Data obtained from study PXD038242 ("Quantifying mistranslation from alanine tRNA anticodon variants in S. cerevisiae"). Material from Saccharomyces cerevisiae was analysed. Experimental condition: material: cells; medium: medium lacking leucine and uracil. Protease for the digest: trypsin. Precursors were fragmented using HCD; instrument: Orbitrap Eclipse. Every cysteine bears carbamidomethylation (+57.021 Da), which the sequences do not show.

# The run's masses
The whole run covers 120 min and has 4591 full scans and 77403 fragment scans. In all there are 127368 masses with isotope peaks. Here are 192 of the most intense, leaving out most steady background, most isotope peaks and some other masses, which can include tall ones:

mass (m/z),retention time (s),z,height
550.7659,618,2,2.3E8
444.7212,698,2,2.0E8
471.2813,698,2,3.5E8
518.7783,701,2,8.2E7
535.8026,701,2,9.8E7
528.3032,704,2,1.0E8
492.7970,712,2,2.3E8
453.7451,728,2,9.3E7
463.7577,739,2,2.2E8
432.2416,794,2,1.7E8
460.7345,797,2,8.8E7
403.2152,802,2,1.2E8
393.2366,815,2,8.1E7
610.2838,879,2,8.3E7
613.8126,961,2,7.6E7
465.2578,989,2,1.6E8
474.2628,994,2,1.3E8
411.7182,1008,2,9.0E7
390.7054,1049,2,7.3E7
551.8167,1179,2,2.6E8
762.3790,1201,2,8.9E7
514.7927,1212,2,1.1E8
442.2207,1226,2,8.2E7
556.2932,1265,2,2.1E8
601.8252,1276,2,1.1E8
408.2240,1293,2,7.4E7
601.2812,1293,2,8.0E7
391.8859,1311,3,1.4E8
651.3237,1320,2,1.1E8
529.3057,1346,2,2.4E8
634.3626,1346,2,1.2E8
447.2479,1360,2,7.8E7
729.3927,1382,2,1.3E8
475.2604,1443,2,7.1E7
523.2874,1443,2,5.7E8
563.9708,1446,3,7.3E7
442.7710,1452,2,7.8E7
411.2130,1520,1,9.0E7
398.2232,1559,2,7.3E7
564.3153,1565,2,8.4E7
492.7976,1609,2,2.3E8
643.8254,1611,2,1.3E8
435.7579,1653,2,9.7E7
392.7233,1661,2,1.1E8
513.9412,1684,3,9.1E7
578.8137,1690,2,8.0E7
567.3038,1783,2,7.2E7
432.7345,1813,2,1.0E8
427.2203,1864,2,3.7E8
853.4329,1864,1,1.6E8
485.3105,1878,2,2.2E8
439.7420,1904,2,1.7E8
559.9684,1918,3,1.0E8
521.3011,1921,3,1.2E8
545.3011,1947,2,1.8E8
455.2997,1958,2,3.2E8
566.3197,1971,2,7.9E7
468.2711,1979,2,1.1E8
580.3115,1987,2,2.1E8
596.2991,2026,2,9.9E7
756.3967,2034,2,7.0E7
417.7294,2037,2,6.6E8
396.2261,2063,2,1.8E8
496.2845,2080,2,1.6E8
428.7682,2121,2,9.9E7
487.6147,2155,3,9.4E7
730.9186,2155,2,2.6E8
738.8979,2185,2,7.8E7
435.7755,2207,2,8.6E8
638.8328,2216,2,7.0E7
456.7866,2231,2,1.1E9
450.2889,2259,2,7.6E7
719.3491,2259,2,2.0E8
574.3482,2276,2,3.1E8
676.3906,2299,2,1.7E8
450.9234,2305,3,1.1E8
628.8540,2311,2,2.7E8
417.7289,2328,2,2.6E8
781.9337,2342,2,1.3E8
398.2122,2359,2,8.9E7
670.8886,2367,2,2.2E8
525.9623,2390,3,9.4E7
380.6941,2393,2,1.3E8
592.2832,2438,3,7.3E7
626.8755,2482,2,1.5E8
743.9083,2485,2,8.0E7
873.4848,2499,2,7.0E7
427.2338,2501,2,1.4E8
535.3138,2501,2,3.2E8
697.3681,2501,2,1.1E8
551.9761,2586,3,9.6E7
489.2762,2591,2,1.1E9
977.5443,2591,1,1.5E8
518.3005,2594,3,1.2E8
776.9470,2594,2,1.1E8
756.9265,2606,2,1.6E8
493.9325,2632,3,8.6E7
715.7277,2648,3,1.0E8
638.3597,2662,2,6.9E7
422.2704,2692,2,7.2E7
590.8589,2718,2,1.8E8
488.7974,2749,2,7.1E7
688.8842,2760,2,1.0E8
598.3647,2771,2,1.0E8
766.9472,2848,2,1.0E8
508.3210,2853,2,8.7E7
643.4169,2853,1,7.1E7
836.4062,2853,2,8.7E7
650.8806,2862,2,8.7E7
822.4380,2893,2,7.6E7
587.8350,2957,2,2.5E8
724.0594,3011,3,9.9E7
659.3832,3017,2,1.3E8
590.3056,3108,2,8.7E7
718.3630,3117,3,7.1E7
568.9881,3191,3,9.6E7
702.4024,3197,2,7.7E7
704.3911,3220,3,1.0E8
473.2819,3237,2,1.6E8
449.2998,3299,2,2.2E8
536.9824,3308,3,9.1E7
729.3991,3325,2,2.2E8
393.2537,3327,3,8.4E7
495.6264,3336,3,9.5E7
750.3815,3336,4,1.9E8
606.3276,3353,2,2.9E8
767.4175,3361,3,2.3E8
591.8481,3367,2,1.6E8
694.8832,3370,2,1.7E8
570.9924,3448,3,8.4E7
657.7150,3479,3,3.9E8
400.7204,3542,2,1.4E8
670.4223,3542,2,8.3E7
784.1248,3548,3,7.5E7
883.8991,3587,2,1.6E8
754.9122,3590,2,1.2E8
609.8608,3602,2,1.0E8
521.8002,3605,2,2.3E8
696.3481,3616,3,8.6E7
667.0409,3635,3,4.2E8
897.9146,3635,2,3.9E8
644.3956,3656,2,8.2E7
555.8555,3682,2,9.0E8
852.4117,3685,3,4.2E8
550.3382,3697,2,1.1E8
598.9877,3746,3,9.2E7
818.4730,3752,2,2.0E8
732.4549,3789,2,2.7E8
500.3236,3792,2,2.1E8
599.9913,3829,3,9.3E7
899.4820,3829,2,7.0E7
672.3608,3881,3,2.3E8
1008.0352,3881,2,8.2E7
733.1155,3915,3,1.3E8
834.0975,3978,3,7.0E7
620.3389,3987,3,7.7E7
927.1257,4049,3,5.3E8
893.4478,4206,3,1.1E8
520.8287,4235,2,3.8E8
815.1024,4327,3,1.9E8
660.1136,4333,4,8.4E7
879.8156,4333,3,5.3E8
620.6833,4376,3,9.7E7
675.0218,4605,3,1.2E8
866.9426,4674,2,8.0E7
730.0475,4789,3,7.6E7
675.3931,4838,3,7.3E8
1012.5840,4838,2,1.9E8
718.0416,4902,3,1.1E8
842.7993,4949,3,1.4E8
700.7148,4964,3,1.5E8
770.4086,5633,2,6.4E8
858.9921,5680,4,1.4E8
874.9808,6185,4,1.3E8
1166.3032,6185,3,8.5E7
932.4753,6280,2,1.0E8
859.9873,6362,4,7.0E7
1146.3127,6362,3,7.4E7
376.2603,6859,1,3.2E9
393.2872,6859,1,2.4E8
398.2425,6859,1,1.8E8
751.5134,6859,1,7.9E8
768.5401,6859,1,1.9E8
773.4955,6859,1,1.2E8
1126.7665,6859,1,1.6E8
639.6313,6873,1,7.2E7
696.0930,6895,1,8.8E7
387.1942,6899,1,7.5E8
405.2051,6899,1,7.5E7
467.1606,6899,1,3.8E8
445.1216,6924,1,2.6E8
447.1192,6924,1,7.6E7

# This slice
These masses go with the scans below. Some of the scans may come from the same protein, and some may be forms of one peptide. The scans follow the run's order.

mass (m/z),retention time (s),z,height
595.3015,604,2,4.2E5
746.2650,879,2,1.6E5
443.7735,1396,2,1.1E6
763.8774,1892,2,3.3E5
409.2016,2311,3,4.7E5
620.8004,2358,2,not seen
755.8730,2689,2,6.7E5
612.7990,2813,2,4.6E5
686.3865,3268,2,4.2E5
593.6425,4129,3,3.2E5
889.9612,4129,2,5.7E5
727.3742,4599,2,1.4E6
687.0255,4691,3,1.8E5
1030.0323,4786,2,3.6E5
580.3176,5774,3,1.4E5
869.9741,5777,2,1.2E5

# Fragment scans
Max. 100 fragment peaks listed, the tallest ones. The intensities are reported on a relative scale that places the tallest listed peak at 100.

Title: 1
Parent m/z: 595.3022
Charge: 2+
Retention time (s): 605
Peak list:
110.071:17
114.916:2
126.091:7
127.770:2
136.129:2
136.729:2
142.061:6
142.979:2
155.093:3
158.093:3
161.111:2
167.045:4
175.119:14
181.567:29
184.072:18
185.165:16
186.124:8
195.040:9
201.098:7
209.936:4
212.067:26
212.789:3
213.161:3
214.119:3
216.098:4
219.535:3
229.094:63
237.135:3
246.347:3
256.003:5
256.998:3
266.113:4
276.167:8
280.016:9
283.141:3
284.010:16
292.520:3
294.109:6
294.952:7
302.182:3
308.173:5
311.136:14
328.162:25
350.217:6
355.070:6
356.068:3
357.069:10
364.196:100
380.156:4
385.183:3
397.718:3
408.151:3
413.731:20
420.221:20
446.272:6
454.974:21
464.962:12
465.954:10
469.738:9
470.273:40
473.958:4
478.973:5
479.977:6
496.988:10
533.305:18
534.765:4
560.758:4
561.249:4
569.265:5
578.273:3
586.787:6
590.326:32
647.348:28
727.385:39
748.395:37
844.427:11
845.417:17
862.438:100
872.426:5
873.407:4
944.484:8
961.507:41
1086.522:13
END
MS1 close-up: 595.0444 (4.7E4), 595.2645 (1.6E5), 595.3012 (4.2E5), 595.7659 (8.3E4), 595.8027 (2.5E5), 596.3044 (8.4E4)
Putative peptide: NNVNTNSK[Acetyl]TR
Probability correct: 0.99
Labelled peaks: 126.09 (immonium K(ac)-NH3), 158.09 (y1-NH3+), 175.12 (y1+), 186.12 (internal-NV-CO), 201.10 (a2+), 212.07 (b2-NH3+), 214.12 (internal-NV), 216.10 (internal-NT), 229.09 (b2+), 276.17 (y2+), 311.14 (b3-NH3+), 328.16 (b3+), 446.27 (y3+), 533.31 (y4+), 586.79 (precursor-NH3++), 647.35 (y5+), 748.40 (y6+), 844.43 (y7-H2O+), 845.42 (y7-NH3+), 862.44 (y7+), 944.48 (y8-NH3+), 961.51 (y8+)

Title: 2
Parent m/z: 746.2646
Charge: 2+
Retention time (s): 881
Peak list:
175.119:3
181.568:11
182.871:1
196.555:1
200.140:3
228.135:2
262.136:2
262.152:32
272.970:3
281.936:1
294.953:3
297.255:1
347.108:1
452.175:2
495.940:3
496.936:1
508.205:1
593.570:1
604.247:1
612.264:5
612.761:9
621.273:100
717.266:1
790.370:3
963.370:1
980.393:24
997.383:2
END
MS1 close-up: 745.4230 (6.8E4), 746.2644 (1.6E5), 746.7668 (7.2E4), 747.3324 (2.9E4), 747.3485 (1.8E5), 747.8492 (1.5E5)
Putative peptide: not identified

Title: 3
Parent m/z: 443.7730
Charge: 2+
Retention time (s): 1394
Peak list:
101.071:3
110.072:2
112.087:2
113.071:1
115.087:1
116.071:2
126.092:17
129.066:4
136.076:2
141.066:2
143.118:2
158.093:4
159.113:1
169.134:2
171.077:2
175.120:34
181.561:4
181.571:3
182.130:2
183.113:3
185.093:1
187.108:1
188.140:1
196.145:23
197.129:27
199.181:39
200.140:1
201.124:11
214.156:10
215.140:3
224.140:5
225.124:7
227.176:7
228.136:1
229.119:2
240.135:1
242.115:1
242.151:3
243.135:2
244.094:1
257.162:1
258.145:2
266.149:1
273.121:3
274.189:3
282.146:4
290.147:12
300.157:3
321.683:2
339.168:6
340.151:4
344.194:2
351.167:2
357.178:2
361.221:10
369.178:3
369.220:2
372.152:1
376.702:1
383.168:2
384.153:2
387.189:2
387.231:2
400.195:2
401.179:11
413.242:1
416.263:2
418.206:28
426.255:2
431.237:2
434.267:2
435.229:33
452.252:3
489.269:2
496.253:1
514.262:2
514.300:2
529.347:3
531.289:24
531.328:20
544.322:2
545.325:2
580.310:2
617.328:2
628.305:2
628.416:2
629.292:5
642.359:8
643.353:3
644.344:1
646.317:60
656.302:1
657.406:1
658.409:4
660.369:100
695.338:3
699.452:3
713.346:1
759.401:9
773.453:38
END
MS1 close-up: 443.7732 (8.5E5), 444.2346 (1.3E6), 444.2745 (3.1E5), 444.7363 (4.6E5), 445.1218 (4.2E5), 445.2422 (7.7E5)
Putative peptide: IIEK[Acetyl]SVR
Probability correct: 0.98
Labelled peaks: 112.09 (immonium R-NH3), 126.09 (immonium K(ac)-NH3), 143.12 (immonium K(ac)), 158.09 (y1-NH3+), 175.12 (y1+), 199.18 (a2+), 227.18 (b2+), 257.16 (y2-NH3+), 274.19 (y2+), 321.68 (y5-H2O++), 344.19 (y3-NH3+), 361.22 (y3+), 369.18 (internal-EK[Acetyl]S-H2O), 387.19 (internal-EK[Acetyl]S), 387.23 (y6++), 413.24 (internal-IEK[Acetyl]), 514.30 (y4-NH3+), 531.33 (y4+), 642.36 (y5-H2O+), 660.37 (y5+), 773.45 (y6+)

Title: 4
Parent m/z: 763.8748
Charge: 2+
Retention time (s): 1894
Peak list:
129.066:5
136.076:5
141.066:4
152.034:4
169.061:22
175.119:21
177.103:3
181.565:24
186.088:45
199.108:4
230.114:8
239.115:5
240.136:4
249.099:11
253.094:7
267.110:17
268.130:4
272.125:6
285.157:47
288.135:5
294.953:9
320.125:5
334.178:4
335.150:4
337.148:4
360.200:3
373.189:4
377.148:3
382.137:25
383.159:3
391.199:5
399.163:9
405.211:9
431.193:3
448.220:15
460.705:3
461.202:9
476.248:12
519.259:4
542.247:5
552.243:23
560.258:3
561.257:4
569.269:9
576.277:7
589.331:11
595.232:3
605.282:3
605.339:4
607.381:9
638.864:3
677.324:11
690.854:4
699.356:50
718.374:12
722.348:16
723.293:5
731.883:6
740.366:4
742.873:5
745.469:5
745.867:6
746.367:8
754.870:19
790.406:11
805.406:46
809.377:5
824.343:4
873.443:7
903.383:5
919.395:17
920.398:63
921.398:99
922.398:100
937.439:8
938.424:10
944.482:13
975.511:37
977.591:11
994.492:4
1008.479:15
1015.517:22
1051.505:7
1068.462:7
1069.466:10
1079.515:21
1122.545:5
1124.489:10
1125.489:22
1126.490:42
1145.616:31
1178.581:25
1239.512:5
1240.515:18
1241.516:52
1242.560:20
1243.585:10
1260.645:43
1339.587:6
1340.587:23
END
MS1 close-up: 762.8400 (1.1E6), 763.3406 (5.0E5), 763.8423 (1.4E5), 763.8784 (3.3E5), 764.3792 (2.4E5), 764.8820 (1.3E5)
Putative peptide: NK[Acetyl]YAAM[Oxidation]LTSENAR
Probability correct: 0.85
Other possibilities: anything else (prob. 0.15)
Labelled peaks: 136.08 (immonium Y), 175.12 (y1+), 268.13 (b2-NH3+), 285.16 (b2+), 360.20 (y3+), 431.19 (b3-NH3+), 448.22 (b3+), 460.71 (y8-NH3++), 519.26 (b4+), 576.28 (y5+), 677.32 (y6+), 754.87 (precursor-H2O++), 790.41 (y7+), 873.44 (y8-CH4SO+), 937.44 (y8+), 944.48 (y9-CH4SO+), 1008.48 (y9+), 1015.52 (y10-CH4SO+), 1079.52 (y10+), 1178.58 (y11-CH4SO+)

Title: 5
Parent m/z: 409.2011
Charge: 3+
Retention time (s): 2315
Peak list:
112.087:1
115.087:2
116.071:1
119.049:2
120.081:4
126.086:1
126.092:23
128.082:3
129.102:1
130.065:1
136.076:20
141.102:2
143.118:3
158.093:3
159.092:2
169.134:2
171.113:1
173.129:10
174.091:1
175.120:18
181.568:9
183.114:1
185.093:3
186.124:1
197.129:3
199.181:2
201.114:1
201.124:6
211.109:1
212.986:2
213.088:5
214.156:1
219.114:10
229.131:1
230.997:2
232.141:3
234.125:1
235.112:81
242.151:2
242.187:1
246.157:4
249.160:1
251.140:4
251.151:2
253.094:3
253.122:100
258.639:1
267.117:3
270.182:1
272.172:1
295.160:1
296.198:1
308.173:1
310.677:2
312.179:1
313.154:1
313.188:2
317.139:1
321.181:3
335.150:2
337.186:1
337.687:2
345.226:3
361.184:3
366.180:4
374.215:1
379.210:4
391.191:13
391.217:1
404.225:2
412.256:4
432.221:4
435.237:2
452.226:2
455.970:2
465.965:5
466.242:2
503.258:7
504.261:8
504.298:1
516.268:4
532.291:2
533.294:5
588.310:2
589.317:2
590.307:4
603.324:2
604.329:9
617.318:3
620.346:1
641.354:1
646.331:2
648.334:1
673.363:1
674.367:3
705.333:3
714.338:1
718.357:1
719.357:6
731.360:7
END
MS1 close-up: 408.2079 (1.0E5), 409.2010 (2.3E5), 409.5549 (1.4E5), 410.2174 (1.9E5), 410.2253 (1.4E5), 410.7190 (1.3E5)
Putative peptide: YMSINTHFGR
Probability correct: 0.99
Labelled peaks: 112.09 (immonium R-NH3), 120.08 (immonium F), 136.08 (immonium Y), 158.09 (y1-NH3+), 175.12 (y1+), 232.14 (y2+), 258.64 (y4++), 267.12 (a2+), 366.18 (y6++), 379.21 (y3+), 466.24 (y8++), 516.27 (y4+), 617.32 (y5+), 714.34 (y6-NH3+), 731.36 (y6+)

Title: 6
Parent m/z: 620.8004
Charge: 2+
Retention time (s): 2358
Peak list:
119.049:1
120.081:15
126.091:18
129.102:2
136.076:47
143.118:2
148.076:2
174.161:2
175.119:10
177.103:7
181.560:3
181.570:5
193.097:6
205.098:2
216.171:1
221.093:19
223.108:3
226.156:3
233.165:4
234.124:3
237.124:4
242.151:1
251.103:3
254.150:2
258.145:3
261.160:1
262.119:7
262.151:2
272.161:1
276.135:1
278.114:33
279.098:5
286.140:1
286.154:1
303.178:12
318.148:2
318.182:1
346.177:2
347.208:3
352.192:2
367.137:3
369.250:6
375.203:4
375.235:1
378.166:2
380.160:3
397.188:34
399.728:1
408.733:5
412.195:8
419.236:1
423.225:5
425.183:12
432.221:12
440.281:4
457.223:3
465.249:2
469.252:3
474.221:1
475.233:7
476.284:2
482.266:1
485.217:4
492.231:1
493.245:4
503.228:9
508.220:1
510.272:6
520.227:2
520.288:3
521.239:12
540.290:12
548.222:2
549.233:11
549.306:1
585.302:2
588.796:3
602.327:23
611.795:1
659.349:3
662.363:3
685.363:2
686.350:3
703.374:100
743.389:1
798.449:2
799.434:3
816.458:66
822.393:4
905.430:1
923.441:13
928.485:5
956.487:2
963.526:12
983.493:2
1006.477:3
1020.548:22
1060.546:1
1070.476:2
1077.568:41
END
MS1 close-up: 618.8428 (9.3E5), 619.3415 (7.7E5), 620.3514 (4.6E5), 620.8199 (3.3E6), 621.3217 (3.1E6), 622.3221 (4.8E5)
Putative peptide: K[Acetyl]M[Oxidation]TCWTLSR
Probability correct: 0.90
Labelled peaks: 126.09 (immonium K(ac)-NH3), 143.12 (a1+), 175.12 (y1+), 254.15 (b2-CH4SO+), 262.15 (y2+), 318.15 (b2+), 375.24 (y3+), 476.28 (y4+), 588.80 (precursor-CH4SO++), 611.80 (precursor-H2O++), 662.36 (y5+), 822.39 (y6+), 905.43 (y7-H2O+), 923.44 (y7+), 1006.48 (y8-CH4SO+), 1070.48 (y8+)

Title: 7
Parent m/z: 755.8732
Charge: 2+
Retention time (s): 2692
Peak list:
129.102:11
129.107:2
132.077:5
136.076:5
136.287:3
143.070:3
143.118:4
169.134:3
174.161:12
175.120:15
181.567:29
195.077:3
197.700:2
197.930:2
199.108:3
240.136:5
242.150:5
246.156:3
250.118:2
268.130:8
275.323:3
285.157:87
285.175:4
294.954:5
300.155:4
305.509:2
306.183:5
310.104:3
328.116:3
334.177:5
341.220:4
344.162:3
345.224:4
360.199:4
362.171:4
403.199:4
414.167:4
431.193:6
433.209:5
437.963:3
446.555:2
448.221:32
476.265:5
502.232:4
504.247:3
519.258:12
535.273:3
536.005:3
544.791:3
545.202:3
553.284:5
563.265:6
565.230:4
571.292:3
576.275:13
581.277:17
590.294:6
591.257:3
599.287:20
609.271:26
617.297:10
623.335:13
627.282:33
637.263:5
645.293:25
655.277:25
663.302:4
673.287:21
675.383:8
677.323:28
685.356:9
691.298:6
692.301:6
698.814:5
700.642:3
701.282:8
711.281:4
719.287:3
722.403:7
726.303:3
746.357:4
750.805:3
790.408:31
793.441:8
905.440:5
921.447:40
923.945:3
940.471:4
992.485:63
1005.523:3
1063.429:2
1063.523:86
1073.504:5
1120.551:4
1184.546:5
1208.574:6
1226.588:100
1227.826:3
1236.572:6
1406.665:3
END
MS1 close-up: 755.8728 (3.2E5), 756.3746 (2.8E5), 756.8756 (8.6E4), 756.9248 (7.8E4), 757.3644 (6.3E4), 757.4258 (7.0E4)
Relative to scan 4, the neutral mass is about 16.00 Da lighter. Recurring here: that scan's b2+, b3+, b4+, y1+, y3+, y5+, y6+ and y7+. Shifted by that mass: that scan's y8+ to 921.45, y9+ to 992.49, y10+ to 1063.52.
Putative peptide: NK[Acetyl]YAAMLTSENAR
Probability correct: 0.99
Labelled peaks: 136.08 (immonium Y), 143.12 (immonium K(ac)), 175.12 (y1+), 246.16 (y2+), 268.13 (b2-NH3+), 285.16 (b2+), 306.18 (internal-K[Acetyl]Y-CO), 334.18 (internal-K[Acetyl]Y), 360.20 (y3+), 431.19 (b3-NH3+), 433.21 (internal-MLTS), 448.22 (b3+), 502.23 (b4-NH3+), 519.26 (b4+), 576.28 (y5+), 590.29 (b5+), 677.32 (y6+), 790.41 (y7+), 921.45 (y8+), 992.49 (y9+), 1063.52 (y10+), 1208.57 (y11-H2O+), 1226.59 (y11+)

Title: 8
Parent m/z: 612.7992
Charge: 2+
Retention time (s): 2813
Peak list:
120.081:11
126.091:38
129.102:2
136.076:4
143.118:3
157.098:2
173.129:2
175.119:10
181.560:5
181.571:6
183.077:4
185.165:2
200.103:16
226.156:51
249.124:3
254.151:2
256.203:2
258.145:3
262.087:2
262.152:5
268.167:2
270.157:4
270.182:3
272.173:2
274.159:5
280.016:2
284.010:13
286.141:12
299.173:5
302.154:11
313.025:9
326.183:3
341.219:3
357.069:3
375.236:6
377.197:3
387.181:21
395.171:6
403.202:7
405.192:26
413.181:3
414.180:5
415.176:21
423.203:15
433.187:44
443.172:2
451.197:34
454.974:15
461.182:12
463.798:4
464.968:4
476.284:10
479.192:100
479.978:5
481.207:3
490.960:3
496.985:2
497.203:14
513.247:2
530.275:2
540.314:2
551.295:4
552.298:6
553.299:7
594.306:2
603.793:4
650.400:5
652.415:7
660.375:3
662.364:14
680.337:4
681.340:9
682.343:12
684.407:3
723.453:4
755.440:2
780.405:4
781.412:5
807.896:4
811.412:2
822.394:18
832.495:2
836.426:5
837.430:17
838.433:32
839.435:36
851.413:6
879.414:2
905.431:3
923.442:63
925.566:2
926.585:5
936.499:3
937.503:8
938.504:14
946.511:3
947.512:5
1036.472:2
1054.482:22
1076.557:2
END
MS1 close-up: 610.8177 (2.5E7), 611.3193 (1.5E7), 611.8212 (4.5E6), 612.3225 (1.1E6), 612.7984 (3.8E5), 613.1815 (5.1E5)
Against scan 6, this peptide measures about 16.00 Da lighter. The peaks in common include that scan's y1+, y2+, y3+, y4+, y5+, y6+ and y7+. Shifted by that mass: that scan's b2+ to 302.15, y8+ to 1054.48.
Putative peptide: K[Acetyl]MTCWTLSR
Probability correct: 0.99
Labelled peaks: 126.09 (immonium K(ac)-NH3), 143.12 (a1+), 175.12 (y1+), 262.15 (y2+), 274.16 (a2+), 302.15 (b2+), 375.24 (y3+), 403.20 (b3+), 476.28 (y4+), 603.79 (precursor-H2O++), 662.36 (y5+), 822.39 (y6+), 905.43 (y7-H2O+), 923.44 (y7+), 1036.47 (y8-H2O+), 1054.48 (y8+)

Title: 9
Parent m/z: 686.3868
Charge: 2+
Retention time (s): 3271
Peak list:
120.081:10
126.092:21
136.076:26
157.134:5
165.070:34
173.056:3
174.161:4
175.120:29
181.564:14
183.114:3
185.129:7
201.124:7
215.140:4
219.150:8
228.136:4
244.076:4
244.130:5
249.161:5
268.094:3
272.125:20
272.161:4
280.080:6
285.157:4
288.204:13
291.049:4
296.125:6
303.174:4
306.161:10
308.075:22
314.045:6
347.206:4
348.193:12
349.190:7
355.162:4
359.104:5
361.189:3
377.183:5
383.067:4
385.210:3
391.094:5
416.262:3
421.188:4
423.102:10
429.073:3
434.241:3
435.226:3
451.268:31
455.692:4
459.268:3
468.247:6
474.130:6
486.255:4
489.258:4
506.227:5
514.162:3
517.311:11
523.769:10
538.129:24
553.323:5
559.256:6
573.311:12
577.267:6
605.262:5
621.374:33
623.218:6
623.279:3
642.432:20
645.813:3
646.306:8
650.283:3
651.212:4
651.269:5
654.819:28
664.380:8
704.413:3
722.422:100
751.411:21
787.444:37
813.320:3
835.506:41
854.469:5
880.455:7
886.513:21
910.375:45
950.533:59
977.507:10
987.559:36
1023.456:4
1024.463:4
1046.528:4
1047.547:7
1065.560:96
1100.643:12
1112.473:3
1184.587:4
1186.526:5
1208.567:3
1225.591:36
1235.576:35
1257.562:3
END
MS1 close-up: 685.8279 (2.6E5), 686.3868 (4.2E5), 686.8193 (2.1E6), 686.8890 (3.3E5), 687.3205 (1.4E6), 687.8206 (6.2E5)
Putative peptide: DGVLTVTLNK[Acetyl]NR
Probability correct: 0.99
Labelled peaks: 126.09 (immonium K(ac)-NH3), 173.06 (b2+), 175.12 (y1+), 244.13 (a3+), 272.13 (b3+), 385.21 (b4+), 459.27 (y3+), 468.25 (b5-H2O+), 486.26 (b5+), 573.31 (y4+), 787.44 (y6+), 886.51 (y7+), 987.56 (y8+), 1100.64 (y9+)

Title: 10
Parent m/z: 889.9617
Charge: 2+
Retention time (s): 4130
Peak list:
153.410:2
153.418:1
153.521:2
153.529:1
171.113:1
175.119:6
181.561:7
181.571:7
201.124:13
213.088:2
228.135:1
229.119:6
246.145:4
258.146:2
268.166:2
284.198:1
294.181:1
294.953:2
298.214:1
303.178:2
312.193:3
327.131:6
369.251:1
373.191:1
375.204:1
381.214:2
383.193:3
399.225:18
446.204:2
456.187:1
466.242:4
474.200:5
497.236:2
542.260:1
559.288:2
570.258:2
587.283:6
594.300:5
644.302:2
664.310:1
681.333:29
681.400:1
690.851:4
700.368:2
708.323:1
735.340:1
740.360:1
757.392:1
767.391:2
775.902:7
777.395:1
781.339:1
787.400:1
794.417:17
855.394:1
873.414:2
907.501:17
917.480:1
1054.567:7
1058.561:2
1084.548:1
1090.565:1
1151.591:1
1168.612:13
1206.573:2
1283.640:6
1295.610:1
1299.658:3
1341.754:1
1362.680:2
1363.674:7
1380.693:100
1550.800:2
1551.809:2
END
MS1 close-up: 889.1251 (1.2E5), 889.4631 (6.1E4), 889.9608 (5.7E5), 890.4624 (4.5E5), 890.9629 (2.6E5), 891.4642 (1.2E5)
Putative peptide: DIK[Acetyl]PDNFLISQYQR
Probability correct: 0.99
Labelled peaks: 175.12 (y1+), 201.12 (a2+), 213.09 (internal-PD), 229.12 (b2+), 268.17 (internal-K[Acetyl]P), 284.20 (internal-IK[Acetyl]), 303.18 (y2+), 327.13 (internal-PDN), 375.20 (internal-NFL), 381.21 (b3-H2O+), 383.19 (internal-K[Acetyl]PD), 399.23 (b3+), 466.24 (y3+), 474.20 (internal-PDNF), 497.24 (internal-K[Acetyl]PDN), 587.28 (internal-PDNFL), 594.30 (y4+), 664.31 (y5-NH3+), 681.33 (y5+), 690.85 (y11++), 700.37 (internal-PDNFLI), 708.32 (b6-NH3+), 767.39 (y12-NH3++), 775.90 (y12++), 777.40 (y6-NH3+), 794.42 (y6+), 855.39 (b7-NH3+), 907.50 (y7+), 1054.57 (y8+), 1151.59 (y9-NH3+), 1168.61 (y9+), 1283.64 (y10+), 1362.68 (y11-H2O+), 1363.67 (y11-NH3+), 1380.69 (y11+), 1550.80 (y12+), 1551.81 (y12+ isotope)

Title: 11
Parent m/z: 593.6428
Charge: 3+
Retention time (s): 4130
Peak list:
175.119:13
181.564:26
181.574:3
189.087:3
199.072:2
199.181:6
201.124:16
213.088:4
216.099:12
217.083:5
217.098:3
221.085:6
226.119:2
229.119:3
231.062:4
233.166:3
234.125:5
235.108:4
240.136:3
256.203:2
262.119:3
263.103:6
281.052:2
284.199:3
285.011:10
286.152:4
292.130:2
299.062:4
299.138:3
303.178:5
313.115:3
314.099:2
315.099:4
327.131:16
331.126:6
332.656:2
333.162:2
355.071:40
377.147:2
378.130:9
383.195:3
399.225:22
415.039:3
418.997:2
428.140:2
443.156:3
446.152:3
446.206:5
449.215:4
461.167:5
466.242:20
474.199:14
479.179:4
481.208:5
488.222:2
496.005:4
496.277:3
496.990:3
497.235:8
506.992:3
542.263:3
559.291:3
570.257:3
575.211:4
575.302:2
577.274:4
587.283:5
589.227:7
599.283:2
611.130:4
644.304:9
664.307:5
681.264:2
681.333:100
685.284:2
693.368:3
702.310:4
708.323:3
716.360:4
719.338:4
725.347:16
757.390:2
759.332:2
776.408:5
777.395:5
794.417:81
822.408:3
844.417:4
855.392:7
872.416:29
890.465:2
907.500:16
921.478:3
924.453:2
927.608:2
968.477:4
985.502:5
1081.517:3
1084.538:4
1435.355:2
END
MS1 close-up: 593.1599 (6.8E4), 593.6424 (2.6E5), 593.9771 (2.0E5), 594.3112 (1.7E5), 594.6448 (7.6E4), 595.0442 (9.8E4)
Same neutral mass as scan 10, at another charge and at about the same time. Shared peaks include that scan's b2+, b3+, y1+, y2+, y3+, y5+, y6+ and y7+.
Putative peptide: DIK[Acetyl]PDNFLISQYQR
Probability correct: 0.98
Labelled peaks: 175.12 (y1+), 201.12 (a2+), 213.09 (internal-PD), 216.10 (internal-SQ), 229.12 (b2+), 234.13 (internal-NF-CO), 256.20 (internal-IK[Acetyl]-CO), 262.12 (internal-NF), 284.20 (internal-IK[Acetyl]), 286.15 (y2-NH3+), 292.13 (internal-QY), 303.18 (y2+), 327.13 (internal-PDN), 332.66 (y5-NH3++), 377.15 (internal-DNF), 383.20 (internal-K[Acetyl]PD), 399.23 (b3+), 449.22 (y3-NH3+), 466.24 (y3+), 474.20 (internal-PDNF), 496.28 (b4+), 497.24 (internal-K[Acetyl]PDN), 577.27 (y4-NH3+), 587.28 (internal-PDNFL), 664.31 (y5-NH3+), 681.33 (y5+), 708.32 (b6-NH3+), 725.35 (b6+), 776.41 (y6-H2O+), 777.40 (y6-NH3+), 794.42 (y6+), 844.42 (a7+), 855.39 (b7-NH3+), 872.42 (b7+), 907.50 (y7+), 968.48 (b8-NH3+), 985.50 (b8+)

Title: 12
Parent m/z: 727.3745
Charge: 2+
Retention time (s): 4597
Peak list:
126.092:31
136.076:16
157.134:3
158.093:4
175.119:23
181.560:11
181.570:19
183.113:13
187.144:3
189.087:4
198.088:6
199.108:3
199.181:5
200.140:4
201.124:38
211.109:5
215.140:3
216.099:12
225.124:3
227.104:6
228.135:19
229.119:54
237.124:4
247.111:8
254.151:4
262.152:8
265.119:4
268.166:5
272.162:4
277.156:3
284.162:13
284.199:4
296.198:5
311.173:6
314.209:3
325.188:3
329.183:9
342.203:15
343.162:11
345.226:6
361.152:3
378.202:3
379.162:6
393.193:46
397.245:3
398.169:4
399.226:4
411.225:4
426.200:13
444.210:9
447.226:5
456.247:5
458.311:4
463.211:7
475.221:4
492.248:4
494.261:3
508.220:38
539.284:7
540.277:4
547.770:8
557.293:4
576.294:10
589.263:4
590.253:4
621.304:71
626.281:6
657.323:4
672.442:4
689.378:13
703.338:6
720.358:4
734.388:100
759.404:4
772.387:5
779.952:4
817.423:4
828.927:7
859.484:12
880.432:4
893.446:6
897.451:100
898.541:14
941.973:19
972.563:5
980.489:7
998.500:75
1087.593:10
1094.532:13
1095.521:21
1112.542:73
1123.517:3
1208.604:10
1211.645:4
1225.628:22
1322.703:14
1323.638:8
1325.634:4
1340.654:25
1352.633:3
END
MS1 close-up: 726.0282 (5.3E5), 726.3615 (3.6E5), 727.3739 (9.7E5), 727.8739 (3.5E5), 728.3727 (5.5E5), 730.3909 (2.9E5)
Putative peptide: IDLNTYIIDMSR
Probability correct: 0.99
Labelled peaks: 136.08 (immonium Y), 158.09 (y1-NH3+), 175.12 (y1+), 198.09 (internal-NT-H2O), 200.14 (internal-LN-CO), 201.12 (a2+), 211.11 (b2-H2O+), 216.10 (internal-NT), 228.14 (internal-LN), 229.12 (b2+), 237.12 (internal-TY-CO), 247.11 (internal-TY-H2O), 262.15 (y2+), 265.12 (internal-TY), 277.16 (internal-YI), 311.17 (internal-LNT-H2O), 314.21 (a3+), 329.18 (internal-LNT), 342.20 (b3+), 343.16 (internal-DLN), 361.15 (internal-NTY-H2O), 378.20 (internal-TYI), 379.16 (internal-NTY), 393.19 (y3+), 444.21 (internal-DLNT), 456.25 (b4+), 492.25 (internal-LNTY), 508.22 (y4+), 539.28 (b5-H2O+), 547.77 (y9-H2O++), 557.29 (b5+), 621.30 (y5+), 703.34 (b6-NH3+), 720.36 (b6+), 734.39 (y6+), 880.43 (y7-NH3+), 897.45 (y7+), 980.49 (y8-H2O+), 998.50 (y8+), 1094.53 (y9-H2O+), 1095.52 (y9-NH3+), 1112.54 (y9+), 1208.60 (y10-NH3+), 1225.63 (y10+), 1323.64 (y11-NH3+), 1340.65 (y11+)

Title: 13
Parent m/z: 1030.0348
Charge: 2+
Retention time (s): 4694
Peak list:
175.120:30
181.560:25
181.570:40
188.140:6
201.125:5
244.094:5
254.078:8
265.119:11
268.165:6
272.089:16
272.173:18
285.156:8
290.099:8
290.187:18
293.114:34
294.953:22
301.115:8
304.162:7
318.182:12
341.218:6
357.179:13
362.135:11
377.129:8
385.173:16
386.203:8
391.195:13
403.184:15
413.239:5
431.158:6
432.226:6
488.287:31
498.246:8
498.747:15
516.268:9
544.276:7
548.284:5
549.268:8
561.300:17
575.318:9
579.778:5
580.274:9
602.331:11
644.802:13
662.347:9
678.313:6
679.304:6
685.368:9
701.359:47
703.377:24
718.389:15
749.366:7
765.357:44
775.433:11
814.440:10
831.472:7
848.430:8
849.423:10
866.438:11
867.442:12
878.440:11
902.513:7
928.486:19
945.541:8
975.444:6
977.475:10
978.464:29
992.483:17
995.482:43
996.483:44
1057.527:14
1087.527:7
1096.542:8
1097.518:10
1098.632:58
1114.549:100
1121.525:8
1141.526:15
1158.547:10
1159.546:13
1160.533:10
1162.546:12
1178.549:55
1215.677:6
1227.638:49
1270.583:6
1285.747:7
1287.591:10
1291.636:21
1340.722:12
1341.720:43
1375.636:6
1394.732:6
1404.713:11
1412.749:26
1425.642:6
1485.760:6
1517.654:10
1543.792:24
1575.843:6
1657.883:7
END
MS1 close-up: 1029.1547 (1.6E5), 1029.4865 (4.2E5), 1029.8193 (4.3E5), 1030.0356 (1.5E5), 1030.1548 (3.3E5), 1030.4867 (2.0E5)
Putative peptide: DSSIIMANEPVAIK[Acetyl]FEPR
Probability correct: 0.99
Labelled peaks: 175.12 (y1+), 268.17 (internal-PVA), 272.09 (b3-H2O+), 272.17 (y2+), 290.10 (b3+), 385.17 (b4-H2O+), 403.18 (b4+), 516.27 (b5+), 544.28 (internal-K[Acetyl]FEP), 548.28 (y4+), 701.36 (y5-NH3+), 718.39 (y5+), 831.47 (y6+), 902.51 (y7+), 1098.63 (y9+), 1341.72 (y11+), 1412.75 (y12+), 1543.79 (y13+)

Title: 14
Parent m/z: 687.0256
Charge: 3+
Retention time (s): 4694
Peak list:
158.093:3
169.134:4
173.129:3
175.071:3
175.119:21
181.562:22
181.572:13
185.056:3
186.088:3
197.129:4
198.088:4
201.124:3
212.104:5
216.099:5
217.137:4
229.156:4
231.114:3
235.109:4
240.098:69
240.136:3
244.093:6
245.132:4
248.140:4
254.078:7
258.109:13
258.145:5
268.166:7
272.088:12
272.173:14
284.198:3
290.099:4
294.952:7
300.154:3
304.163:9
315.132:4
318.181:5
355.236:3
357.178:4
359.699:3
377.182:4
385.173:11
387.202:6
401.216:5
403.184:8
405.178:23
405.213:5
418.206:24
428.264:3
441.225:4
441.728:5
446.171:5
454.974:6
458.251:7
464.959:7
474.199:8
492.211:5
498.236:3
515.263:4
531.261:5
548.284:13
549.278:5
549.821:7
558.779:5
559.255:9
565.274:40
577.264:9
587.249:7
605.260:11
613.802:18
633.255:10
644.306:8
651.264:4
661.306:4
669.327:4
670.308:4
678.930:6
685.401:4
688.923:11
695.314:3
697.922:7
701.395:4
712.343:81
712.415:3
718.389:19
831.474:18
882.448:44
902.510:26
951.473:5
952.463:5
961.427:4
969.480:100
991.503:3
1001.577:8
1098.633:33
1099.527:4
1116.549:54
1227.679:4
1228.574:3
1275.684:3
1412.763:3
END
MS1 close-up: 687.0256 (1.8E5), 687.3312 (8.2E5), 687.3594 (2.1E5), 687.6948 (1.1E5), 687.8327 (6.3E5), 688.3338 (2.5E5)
Same neutral mass as scan 13, at another charge and at about the same time. Recurring here: scan 13's y1+, y2+, y4+, y5+, y6+, y7+, y9+ and y12+.
Putative peptide: DSSIIMANEPVAIK[Acetyl]FEPR
Probability correct: 0.99
Labelled peaks: 158.09 (y1-NH3+), 175.07 (a2+), 175.12 (y1+), 185.06 (b2-H2O+), 268.17 (internal-PVA), 272.09 (b3-H2O+), 272.17 (y2+), 284.20 (internal-VAI), 290.10 (b3+), 315.13 (internal-ANE), 355.24 (internal-AIK[Acetyl]), 359.70 (y5++), 385.17 (b4-H2O+), 401.22 (y3+), 403.18 (b4+), 446.17 (internal-MANE), 531.26 (y4-NH3+), 548.28 (y4+), 549.82 (y9++), 718.39 (y5+), 831.47 (y6+), 902.51 (y7+), 961.43 (b9+), 1001.58 (y8+), 1098.63 (y9+), 1227.68 (y10+), 1412.76 (y12+)

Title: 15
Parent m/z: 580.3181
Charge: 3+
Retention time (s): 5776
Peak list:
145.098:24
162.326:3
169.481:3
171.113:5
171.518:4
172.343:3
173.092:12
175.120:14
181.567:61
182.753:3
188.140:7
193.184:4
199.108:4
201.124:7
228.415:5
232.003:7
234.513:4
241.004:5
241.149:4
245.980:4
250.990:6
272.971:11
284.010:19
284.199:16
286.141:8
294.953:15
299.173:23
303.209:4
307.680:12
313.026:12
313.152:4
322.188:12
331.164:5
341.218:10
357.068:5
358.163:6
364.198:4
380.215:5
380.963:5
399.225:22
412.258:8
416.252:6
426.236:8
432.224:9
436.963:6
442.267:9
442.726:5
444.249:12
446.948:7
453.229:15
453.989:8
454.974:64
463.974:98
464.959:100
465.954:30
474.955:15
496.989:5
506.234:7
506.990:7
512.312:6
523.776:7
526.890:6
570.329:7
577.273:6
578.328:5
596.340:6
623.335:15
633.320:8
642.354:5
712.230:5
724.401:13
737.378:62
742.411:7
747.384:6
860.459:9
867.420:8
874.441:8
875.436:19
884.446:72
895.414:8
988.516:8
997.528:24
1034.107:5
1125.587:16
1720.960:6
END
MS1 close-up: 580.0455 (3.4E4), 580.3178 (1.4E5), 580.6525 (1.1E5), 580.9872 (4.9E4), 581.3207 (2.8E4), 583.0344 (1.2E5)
Putative peptide: TATGIK[Acetyl]QIFNK[Acetyl]MFR
Probability correct: 0.90
Labelled peaks: 145.10 (a2+), 173.09 (b2+), 175.12 (y1+), 307.68 (b6++), 313.15 (b4-H2O+), 322.19 (y2+), 331.16 (b4+), 341.22 (internal-GIK[Acetyl]), 412.26 (internal-IK[Acetyl]Q), 416.25 (a5+), 426.24 (b5-H2O+), 432.22 (internal-FNK[Acetyl]), 442.27 (internal-TGIK[Acetyl]), 442.73 (y6++), 444.25 (b5+), 453.23 (y3+), 596.34 (b6-H2O+), 623.34 (y4+), 724.40 (b7-H2O+), 737.38 (y5+), 742.41 (b7+), 867.42 (y6-NH3+), 884.45 (y6+), 997.53 (y7+), 1125.59 (y8+)

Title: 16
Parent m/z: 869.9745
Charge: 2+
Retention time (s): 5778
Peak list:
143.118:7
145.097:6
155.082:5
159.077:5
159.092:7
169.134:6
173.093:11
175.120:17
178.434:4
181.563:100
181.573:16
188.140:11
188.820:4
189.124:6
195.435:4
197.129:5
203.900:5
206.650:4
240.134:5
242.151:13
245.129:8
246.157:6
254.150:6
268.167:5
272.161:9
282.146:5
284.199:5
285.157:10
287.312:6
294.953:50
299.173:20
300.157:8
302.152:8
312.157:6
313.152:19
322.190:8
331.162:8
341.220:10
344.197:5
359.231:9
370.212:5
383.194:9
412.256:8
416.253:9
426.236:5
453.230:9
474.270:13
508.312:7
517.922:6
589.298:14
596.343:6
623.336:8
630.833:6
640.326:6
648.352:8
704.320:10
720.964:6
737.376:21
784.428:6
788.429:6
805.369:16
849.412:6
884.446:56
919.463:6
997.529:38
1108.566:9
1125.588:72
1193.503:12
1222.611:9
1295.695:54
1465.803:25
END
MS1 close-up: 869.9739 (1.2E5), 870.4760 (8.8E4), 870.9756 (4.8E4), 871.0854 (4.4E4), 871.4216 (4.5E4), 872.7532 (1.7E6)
The same neutral mass as scan 15, in a different charge state and at about the same time. Recurring here: that scan's y1+, y2+, y3+, y4+, y5+, y6+, y7+ and y8+.
Putative peptide: TATGIK[Acetyl]QIFNK[Acetyl]MFR
Probability correct: 0.90
Labelled peaks: 143.12 (immonium K(ac)), 145.10 (a2+), 155.08 (b2-H2O+), 159.08 (internal-TG), 173.09 (b2+), 175.12 (y1+), 242.15 (internal-QI), 254.15 (internal-TGI-H2O), 272.16 (internal-TGI), 284.20 (internal-IK[Acetyl]), 285.16 (internal-NK[Acetyl]), 299.17 (internal-K[Acetyl]Q), 302.15 (internal-K[Acetyl]M), 313.15 (b4-H2O+), 322.19 (y2+), 331.16 (b4+), 341.22 (internal-GIK[Acetyl]), 412.26 (internal-IK[Acetyl]Q), 426.24 (b5-H2O+), 453.23 (y3+), 596.34 (b6-H2O+), 623.34 (y4+), 648.35 (y9++), 737.38 (y5+), 884.45 (y6+), 997.53 (y7+), 1108.57 (y8-NH3+), 1125.59 (y8+), 1295.70 (y9+), 1465.80 (y11+)

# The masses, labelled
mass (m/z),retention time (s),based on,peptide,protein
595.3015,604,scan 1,NNVNTNSK[Acetyl]TR,YCK3
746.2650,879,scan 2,unknown,-
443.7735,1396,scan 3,IIEK[Acetyl]SVR,RRP45
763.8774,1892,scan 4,NK[Acetyl]YAAM[Oxidation]LTSENAR,RRP45
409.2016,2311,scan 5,YMSINTHFGR,YCK3
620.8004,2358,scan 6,K[Acetyl]M[Oxidation]TCWTLSR,KAP104
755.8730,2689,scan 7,NK[Acetyl]YAAMLTSENAR,RRP45
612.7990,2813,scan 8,K[Acetyl]MTCWTLSR,KAP104
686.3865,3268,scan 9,DGVLTVTLNK[Acetyl]NR,RRP45
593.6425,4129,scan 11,DIK[Acetyl]PDNFLISQYQR,YCK3
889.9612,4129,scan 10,DIK[Acetyl]PDNFLISQYQR,YCK3
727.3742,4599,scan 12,IDLNTYIIDMSR,KAP104
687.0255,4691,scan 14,DSSIIMANEPVAIK[Acetyl]FEPR,YCK3
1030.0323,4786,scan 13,DSSIIMANEPVAIK[Acetyl]FEPR,YCK3
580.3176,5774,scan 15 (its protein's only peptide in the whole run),TATGIK[Acetyl]QIFNK[Acetyl]MFR,YDR476C (rests on one peptide)
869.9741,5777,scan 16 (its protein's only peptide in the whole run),TATGIK[Acetyl]QIFNK[Acetyl]MFR,YDR476C (rests on one peptide)

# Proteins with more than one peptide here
- Scans 1, 5, 10, 11, 13 and 14: 4 peptides of Casein kinase I homolog 3 (YCK3, P39962). These scans cover residues 47-64, 150-163, 219-228 and 368-377 of its 524 residues.
- Scans 3, 4, 7 and 9: 3 peptides of Exosome complex component RRP45 (RRP45, Q05636). These scans cover residues 107-113, 232-243 and 291-303 of its 305 residues.
- Scans 6, 8 and 12: 2 peptides of Importin subunit beta-2 (KAP104, P38217). These scans cover residues 480-488 and 770-781 of its 918 residues.